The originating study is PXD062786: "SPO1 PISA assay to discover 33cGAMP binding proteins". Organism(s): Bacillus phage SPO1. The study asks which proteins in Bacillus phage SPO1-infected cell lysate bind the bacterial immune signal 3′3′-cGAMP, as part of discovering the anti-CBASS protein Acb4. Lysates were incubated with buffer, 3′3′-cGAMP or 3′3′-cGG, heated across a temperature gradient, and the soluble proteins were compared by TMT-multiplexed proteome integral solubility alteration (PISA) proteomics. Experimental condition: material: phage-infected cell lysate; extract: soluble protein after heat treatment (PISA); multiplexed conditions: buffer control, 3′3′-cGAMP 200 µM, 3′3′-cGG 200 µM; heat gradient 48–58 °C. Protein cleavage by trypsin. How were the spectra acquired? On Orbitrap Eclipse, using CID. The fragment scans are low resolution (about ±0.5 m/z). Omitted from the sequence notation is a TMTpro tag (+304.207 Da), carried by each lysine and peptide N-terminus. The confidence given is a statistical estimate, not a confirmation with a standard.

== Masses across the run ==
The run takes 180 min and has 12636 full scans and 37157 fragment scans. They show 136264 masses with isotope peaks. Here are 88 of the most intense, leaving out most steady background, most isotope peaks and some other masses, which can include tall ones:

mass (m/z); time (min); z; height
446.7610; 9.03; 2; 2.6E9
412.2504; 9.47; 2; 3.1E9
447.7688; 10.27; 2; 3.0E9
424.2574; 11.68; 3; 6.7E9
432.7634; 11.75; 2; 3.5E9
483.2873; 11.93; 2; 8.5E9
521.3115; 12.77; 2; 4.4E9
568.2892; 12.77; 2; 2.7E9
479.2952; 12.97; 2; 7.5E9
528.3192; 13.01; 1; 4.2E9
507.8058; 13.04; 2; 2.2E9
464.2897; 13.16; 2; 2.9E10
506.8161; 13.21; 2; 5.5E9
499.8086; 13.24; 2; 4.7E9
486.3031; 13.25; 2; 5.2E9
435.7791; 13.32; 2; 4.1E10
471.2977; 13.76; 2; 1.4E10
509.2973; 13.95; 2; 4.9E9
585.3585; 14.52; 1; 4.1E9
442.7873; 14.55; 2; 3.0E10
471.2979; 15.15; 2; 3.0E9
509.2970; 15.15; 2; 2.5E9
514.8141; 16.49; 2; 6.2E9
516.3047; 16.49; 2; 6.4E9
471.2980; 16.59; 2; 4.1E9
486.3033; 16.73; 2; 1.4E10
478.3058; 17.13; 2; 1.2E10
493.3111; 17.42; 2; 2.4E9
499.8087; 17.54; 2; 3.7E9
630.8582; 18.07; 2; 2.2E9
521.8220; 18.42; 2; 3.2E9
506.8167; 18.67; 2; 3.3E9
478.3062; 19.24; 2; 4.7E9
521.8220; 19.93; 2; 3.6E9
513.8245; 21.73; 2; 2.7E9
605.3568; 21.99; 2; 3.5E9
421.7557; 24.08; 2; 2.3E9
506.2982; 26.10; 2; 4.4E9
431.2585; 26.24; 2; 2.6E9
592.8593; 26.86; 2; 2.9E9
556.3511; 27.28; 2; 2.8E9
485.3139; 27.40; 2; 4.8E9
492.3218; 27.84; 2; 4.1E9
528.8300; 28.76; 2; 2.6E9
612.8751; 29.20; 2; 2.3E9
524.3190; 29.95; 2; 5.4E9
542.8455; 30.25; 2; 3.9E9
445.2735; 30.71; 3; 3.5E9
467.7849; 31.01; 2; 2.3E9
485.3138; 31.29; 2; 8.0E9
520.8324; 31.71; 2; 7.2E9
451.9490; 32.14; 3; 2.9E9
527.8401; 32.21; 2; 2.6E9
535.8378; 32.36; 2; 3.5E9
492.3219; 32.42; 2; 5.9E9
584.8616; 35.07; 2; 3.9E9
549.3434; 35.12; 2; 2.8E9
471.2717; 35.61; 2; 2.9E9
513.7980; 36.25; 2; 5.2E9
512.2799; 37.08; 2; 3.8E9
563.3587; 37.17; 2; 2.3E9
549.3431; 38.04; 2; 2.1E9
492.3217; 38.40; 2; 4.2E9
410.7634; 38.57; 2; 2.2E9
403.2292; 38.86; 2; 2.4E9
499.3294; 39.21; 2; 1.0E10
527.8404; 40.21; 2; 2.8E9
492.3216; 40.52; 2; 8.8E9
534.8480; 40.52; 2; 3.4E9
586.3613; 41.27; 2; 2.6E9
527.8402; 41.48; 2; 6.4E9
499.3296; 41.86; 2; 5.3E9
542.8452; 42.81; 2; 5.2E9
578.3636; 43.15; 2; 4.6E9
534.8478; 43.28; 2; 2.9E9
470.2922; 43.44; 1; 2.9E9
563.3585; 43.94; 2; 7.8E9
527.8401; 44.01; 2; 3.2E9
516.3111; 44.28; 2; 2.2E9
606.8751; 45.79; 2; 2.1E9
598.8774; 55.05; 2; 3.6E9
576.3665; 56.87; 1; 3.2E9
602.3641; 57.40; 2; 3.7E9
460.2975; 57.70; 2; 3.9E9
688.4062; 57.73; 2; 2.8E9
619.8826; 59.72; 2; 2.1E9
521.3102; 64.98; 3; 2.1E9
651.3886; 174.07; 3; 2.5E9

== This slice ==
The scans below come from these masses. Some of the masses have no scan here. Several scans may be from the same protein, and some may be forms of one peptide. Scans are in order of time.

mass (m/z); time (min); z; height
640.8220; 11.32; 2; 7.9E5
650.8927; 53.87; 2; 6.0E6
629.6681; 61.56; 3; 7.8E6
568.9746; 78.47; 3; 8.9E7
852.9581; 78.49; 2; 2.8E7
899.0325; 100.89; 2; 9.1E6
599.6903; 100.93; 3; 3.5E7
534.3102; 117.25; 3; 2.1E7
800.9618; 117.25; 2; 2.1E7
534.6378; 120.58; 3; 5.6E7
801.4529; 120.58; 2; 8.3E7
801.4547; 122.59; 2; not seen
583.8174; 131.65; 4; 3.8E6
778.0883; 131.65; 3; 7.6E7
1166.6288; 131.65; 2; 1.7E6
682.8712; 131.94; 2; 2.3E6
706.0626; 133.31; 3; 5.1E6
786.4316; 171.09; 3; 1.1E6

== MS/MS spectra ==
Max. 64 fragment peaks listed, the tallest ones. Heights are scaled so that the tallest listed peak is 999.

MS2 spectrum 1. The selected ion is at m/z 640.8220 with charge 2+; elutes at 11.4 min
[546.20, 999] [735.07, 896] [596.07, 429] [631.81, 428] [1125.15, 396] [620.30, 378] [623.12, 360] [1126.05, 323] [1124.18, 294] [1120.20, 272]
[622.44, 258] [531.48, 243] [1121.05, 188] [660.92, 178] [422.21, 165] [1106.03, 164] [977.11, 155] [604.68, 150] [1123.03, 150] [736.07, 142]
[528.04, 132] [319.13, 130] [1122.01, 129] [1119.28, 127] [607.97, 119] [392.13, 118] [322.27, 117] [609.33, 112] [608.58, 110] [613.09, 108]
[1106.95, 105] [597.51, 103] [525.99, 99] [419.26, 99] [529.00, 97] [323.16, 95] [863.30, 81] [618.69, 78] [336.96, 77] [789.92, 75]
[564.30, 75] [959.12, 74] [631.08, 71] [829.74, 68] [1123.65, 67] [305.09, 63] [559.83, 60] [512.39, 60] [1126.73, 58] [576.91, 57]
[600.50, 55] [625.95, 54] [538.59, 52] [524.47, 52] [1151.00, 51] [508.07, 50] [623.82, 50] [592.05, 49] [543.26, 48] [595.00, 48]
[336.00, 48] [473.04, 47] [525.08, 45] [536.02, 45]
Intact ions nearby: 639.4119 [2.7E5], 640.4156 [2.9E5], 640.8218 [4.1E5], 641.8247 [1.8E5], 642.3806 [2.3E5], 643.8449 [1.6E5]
Rank 1: SVEDQNER
Confidence: 99%
From: Gp34.56 (34.56, B6V306)
Peak annotations:
392.13  b1
473.04  b2-H2O
528.04  y4-H2O
546.20  y4
592.05  a3
620.30  b3
631.81  prec-H2O^2+
660.92  y5
735.07  b4
736.07  b4 iso1
789.92  y6
863.30  b5
959.12  b6-H2O
977.11  b6

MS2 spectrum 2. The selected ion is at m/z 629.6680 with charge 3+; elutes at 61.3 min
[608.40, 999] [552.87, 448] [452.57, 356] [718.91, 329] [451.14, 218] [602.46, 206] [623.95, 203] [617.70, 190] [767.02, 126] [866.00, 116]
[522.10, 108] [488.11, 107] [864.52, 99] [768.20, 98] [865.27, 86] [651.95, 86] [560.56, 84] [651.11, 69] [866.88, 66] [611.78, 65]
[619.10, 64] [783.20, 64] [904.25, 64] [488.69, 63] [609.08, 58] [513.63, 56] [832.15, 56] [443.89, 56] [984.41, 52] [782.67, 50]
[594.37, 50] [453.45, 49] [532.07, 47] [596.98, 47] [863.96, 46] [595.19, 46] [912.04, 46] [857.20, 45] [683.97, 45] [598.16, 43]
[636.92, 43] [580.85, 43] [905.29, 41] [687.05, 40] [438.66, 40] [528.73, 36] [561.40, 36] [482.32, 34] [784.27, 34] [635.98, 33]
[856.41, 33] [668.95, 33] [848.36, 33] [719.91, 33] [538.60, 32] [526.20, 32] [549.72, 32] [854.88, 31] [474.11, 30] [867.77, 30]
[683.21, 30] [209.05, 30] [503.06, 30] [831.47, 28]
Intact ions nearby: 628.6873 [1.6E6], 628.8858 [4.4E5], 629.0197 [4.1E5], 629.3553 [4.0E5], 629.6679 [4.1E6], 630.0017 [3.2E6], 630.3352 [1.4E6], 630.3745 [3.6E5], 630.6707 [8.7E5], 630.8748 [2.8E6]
Rank 1: TFVDHAEM(ox)NAK
Confidence: 99%
Peak annotations:
451.14  y1
452.57  b5^2+
488.11  b6^2+
522.10  y2
552.87  b7^2+
560.56  y7^2+
619.10  y3-NH3
683.21  b9^2+
718.91  b10^2+
783.20  y4
784.27  y4 iso1
904.25  b5
905.29  b5 iso1

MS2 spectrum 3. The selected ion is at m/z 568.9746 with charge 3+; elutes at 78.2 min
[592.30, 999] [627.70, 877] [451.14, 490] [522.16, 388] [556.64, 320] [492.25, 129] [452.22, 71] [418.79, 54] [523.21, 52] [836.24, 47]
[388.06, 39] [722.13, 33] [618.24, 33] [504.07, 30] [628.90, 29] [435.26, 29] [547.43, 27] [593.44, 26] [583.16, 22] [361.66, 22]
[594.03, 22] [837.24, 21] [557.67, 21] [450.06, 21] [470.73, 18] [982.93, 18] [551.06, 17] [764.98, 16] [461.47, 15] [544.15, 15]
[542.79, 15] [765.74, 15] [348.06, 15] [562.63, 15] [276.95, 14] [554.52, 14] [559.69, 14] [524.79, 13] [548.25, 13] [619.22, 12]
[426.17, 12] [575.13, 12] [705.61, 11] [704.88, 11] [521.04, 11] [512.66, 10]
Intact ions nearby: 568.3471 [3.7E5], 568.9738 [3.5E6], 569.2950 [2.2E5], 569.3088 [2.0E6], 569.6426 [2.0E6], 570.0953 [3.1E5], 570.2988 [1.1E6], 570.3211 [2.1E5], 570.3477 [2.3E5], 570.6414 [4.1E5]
Rank 1: SPEFAM(ox)EAAK
Confidence: 99%
Peak annotations:
361.66  y4^2+
418.79  b5^2+
435.26  y5^2+
451.14  y1
452.22  y1 iso1
492.25  b6^2+
522.16  y2
523.21  y2 iso1
556.64  b7^2+
583.16  b8-H2O^2+
592.30  b8^2+
618.24  b3
619.22  b3 iso1
627.70  b9^2+
722.13  y4
836.24  b5
837.24  b5 iso1

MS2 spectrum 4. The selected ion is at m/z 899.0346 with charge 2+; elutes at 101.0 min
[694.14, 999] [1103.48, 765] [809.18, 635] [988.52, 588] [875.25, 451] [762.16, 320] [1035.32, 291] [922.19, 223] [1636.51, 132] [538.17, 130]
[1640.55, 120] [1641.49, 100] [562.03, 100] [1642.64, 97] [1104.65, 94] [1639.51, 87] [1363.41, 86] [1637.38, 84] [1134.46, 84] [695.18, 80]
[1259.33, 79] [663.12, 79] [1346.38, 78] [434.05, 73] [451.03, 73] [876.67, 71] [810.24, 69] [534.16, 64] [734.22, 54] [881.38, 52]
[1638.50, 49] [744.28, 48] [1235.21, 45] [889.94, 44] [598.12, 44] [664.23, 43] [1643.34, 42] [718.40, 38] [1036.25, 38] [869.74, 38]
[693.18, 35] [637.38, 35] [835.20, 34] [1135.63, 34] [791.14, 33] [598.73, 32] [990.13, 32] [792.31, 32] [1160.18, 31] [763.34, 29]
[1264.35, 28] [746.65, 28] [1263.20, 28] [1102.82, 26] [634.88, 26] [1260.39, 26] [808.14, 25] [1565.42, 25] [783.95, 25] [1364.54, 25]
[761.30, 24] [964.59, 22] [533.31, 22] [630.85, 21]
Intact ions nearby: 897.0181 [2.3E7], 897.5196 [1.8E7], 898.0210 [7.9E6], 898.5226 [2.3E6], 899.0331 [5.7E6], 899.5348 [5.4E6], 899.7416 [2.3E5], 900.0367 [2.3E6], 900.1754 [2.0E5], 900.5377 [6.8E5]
Rank 1: EQTVIIN(deam)GVSK
Confidence: 99%
Peak annotations:
451.03  y1
534.16  a2
538.17  y2
562.03  b2
663.12  b3
664.23  b3 iso1
694.14  y4
695.18  y4 iso1
734.22  a4
744.28  b4-H2O
762.16  b4
763.34  b4 iso1
791.14  y5-H2O
809.18  y5
810.24  y5 iso1
875.25  b5
889.94  prec-H2O^2+
922.19  y6
988.52  b6
1035.32  y7
1036.25  y7 iso1
1103.48  b7
1104.65  b7 iso1
1134.46  y8
1135.63  y8 iso1
1259.33  b9
1260.39  b9 iso1
1363.41  y10
1364.54  y10 iso1

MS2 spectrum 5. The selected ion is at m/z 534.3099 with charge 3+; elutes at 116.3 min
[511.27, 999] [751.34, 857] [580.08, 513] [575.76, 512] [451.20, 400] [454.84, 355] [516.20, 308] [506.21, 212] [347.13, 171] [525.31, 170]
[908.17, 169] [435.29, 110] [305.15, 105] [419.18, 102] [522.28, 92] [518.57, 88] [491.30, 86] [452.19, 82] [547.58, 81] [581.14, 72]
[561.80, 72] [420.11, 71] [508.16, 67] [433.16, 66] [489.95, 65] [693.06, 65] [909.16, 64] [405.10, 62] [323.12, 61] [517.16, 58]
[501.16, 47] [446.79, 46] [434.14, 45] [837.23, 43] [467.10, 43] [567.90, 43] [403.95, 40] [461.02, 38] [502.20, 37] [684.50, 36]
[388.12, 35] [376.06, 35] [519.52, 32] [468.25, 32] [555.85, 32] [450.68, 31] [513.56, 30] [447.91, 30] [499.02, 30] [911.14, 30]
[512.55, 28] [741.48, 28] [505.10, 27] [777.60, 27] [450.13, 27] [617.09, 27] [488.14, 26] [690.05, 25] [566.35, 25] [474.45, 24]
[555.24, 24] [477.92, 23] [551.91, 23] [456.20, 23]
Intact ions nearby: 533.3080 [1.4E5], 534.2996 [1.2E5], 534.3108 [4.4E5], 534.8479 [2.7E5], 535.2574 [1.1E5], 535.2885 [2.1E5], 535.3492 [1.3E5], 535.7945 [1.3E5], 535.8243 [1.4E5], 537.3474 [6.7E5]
Rank 1: NGVDFAIEK
Confidence: 99%
From: Gp34.56 (34.56, B6V306)
Peak annotations:
347.13  y3^2+
419.18  b1 or b5^2+
451.20  y1
452.19  y1 iso1
454.84  b6^2+
456.20  y5^2+
511.27  b7^2+
575.76  b8^2+
580.08  y2
581.14  y2 iso1
837.23  b5
908.17  b6
909.16  b6 iso1

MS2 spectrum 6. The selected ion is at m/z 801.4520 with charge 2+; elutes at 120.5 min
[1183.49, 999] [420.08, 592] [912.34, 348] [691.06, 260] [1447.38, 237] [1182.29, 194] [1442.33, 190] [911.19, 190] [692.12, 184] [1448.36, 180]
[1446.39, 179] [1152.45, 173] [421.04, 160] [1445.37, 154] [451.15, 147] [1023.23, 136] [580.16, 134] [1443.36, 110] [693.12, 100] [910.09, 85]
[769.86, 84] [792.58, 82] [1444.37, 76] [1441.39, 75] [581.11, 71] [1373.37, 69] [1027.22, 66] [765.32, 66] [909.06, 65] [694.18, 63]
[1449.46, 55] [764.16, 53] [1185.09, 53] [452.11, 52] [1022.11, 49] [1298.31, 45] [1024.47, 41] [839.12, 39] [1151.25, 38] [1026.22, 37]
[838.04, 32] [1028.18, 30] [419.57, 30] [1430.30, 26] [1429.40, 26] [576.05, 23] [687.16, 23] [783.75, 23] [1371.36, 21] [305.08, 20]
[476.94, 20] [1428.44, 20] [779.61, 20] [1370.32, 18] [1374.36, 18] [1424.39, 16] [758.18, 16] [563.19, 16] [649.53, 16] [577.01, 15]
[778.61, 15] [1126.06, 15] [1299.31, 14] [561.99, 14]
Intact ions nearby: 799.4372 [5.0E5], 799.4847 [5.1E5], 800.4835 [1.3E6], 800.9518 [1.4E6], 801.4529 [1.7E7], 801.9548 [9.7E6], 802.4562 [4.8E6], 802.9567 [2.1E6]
Rank 1: N(deam)GVDFAIEK
Confidence: 99%
From: Gp34.56 (34.56, B6V306)
Peak annotations:
420.08  b1
421.04  b1 iso1
451.15  y1
452.11  y1 iso1
476.94  b2
576.05  b3
580.16  y2
691.06  b4
764.16  y4
838.04  b5
909.06  b6
911.19  y5
1022.11  b7
1026.22  y6
1151.25  b8
1182.29  y8

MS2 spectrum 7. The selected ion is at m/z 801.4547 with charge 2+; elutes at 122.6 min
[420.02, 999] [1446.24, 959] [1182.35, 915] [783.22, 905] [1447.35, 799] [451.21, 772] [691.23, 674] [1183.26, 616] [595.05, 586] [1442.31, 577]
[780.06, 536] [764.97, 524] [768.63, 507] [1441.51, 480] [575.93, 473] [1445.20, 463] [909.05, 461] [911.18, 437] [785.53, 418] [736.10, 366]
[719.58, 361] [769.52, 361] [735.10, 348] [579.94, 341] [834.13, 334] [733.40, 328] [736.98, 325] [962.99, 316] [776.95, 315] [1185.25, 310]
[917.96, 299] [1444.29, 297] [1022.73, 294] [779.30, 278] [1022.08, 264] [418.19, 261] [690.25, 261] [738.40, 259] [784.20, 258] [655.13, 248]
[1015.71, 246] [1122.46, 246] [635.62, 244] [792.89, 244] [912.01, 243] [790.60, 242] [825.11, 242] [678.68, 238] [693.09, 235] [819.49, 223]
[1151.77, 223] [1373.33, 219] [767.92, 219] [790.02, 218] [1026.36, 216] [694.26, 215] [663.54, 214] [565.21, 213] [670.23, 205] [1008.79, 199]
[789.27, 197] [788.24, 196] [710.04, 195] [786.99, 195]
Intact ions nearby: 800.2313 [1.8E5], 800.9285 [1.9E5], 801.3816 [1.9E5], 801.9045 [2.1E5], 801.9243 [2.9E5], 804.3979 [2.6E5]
Same precursor as scan 6, but 2 min later. Shared peaks include scan 6's b4, b6, b7, y1, y2, y5, y6 and y8.
Rank 1: N(deam)GVDFAIEK
Confidence: 98%
From: Gp34.56 (34.56, B6V306)
Peak annotations:
420.02  b1
451.21  y1
575.93  b3
579.94  y2
691.23  b4
693.09  y3
909.05  b6
911.18  y5
912.01  y5 iso1
1022.08  b7
1026.36  y6
1182.35  y8
1183.26  y8 iso1

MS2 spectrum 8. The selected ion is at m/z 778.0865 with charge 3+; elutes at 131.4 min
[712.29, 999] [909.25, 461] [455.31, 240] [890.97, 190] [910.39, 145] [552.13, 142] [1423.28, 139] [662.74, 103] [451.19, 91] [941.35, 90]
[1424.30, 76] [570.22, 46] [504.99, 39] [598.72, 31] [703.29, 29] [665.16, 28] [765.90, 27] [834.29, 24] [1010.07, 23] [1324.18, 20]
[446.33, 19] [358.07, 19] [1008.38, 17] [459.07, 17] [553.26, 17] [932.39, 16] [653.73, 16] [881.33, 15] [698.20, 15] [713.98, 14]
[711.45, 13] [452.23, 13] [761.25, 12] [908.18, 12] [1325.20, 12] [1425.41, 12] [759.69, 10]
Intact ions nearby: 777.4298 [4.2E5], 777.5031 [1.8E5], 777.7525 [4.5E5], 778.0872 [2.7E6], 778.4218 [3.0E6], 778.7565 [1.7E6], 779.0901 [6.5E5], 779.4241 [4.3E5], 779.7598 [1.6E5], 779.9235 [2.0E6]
Rank 1: ESTSATEEGQVPFLTK
Confidence: 90%
From: Gp34.56 (34.56, B6V306)
Peak annotations:
451.19  y1
452.23  y1 iso1
455.31  y5^2+
504.99  y6^2+
552.13  y2
553.26  y2 iso1
570.22  b8^2+
598.72  b9^2+
662.74  b10^2+
665.16  y3
703.29  b11-H2O^2+
712.29  b11^2+
834.29  b13^2+
890.97  b14^2+
909.25  y5
910.39  y5 iso1
941.35  b15^2+
1010.07  b7
1324.18  b10
1325.20  b10 iso1
1423.28  b11
1424.30  b11 iso1

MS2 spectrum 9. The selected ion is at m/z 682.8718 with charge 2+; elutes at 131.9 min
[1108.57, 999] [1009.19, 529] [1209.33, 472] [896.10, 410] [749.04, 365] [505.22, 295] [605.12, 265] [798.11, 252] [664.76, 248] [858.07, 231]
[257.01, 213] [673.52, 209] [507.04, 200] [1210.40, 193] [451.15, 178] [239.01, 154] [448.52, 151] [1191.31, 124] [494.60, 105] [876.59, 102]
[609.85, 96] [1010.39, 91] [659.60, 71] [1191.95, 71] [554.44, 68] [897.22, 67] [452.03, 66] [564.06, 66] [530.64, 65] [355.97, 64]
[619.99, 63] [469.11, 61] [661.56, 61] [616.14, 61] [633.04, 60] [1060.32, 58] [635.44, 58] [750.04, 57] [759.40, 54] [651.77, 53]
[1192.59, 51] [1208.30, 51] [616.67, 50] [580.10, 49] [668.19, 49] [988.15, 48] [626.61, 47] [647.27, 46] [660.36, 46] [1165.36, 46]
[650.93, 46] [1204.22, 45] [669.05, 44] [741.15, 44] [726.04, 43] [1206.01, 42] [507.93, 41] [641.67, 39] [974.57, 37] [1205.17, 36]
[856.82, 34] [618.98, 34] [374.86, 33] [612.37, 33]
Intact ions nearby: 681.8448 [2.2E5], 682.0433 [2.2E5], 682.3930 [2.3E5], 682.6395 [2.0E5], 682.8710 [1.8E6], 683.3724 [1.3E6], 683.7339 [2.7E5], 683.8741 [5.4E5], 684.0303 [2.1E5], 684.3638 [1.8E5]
Rank 1: SDIEFLVTH
Confidence: 99%
From: Gp34.56 (34.56, B6V306)
Peak annotations:
257.01  y2
355.97  y3
469.11  y4
507.04  b2
507.93  b2 iso1
616.14  y5
619.99  b3
673.52  prec-H2O^2+
749.04  b4
750.04  b4 iso1
858.07  y7
896.10  b5
897.22  b5 iso1
1009.19  b6
1108.57  b7
1191.31  b8-H2O
1209.33  b8
1210.40  b8 iso1

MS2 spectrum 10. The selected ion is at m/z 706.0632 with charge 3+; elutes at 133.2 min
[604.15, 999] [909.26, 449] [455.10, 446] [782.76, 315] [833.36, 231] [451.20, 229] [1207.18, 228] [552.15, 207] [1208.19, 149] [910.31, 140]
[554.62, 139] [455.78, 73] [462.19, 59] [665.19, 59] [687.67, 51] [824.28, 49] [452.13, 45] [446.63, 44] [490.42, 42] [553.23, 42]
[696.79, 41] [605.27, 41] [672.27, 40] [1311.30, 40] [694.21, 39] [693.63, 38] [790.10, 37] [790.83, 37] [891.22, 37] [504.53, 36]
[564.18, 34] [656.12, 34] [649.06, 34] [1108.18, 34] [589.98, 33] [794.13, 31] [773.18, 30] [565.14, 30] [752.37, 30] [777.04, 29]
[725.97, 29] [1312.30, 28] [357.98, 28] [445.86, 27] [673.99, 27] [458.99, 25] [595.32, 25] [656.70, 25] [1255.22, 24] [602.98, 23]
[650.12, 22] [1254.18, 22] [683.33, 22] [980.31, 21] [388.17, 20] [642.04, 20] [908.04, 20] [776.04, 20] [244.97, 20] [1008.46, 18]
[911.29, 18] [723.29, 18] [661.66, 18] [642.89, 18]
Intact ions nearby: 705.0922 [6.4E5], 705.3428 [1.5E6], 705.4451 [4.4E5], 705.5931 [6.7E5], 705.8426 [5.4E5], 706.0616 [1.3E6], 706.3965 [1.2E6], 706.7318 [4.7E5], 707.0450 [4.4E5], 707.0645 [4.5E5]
Compared with scan 8, the neutral mass is about 216.07 Da lighter. Shared peaks include that scan's y1, y2, y5 and y5^2+. Shifted by that mass, divided by the ion's charge: that scan's b7 to 794.13 (b5 here), b10^2+ to 554.62 (b8^2+ here), b11 to 1207.18 (b9 here), b11^2+ to 604.15 (b9^2+ here), b14^2+ to 782.76 (b12^2+ here).
Rank 1: TSATEEGQVPFLTK
Confidence: 99%
From: Gp34.56 (34.56, B6V306)
Peak annotations:
451.20  y1
452.13  y1 iso1
455.10  y5^2+
552.15  y2
553.23  y2 iso1
554.62  b8^2+
564.18  b3
604.15  b9^2+
782.76  b12^2+
794.13  b5
833.36  b13^2+
909.26  y5
910.31  y5 iso1
980.31  b7
1008.46  y6
1207.18  b9
1208.19  b9 iso1

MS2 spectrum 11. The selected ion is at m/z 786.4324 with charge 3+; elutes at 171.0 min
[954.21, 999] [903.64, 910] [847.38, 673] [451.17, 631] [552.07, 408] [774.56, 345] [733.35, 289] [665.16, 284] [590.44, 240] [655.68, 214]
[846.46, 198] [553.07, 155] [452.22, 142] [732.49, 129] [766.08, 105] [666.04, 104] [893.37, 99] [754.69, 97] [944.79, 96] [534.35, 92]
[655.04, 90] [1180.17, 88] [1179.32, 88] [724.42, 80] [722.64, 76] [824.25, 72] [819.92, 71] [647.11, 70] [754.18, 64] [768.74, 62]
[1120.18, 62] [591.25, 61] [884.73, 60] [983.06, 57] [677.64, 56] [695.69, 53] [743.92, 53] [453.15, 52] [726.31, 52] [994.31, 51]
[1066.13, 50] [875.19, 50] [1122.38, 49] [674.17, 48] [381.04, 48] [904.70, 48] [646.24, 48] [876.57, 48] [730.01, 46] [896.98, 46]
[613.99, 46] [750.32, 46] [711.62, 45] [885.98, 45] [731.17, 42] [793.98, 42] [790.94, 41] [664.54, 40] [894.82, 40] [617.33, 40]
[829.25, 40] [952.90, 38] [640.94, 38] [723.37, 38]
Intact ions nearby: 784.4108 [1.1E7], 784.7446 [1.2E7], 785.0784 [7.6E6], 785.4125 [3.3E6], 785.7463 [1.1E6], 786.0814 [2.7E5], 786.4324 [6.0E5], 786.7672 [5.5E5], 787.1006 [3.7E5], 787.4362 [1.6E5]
Rank 1: FQEDQNIGDIDILTK
Confidence: 99%
Peak annotations:
451.17  y1
552.07  y2
553.07  y2 iso1
590.44  b7^2+
646.24  y9^2+
665.16  y3
666.04  y3 iso1
733.35  b10^2+
824.25  b4
847.38  b12^2+
893.37  y5
903.64  b13^2+
954.21  b14^2+
1179.32  b7

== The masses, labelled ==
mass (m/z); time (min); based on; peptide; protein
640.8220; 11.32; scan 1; SVEDQNER; Gp34.56 (B6V306)
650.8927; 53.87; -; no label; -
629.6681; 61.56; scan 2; TFVDHAEM(ox)NAK; -
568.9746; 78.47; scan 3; SPEFAM(ox)EAAK; -
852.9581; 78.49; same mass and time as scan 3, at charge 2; SPEFAM(ox)EAAK; -
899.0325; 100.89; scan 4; EQTVIIN(deam)GVSK; -
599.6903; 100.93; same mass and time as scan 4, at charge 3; EQTVIIN(deam)GVSK; -
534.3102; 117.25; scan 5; NGVDFAIEK; Gp34.56 (B6V306)
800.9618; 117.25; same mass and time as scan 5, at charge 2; NGVDFAIEK; Gp34.56 (B6V306)
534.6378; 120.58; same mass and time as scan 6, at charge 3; N(deam)GVDFAIEK; Gp34.56 (B6V306)
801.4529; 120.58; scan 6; N(deam)GVDFAIEK; Gp34.56 (B6V306)
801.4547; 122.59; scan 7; N(deam)GVDFAIEK; Gp34.56 (B6V306)
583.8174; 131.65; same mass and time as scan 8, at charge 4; ESTSATEEGQVPFLTK; Gp34.56 (B6V306)
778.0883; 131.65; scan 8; ESTSATEEGQVPFLTK; Gp34.56 (B6V306)
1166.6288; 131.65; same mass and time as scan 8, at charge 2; ESTSATEEGQVPFLTK; Gp34.56 (B6V306)
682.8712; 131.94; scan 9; SDIEFLVTH; Gp34.56 (B6V306)
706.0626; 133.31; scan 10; TSATEEGQVPFLTK; Gp34.56 (B6V306)
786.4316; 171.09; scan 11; FQEDQNIGDIDILTK; -

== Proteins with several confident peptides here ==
- Scans 1, 5, 6, 7, 8, 9 and 10: 5 peptides of Gp34.56 (34.56, B6V306). These scans cover residues 15-30, 35-43, 75-83 and 100-107 of its 119 residues.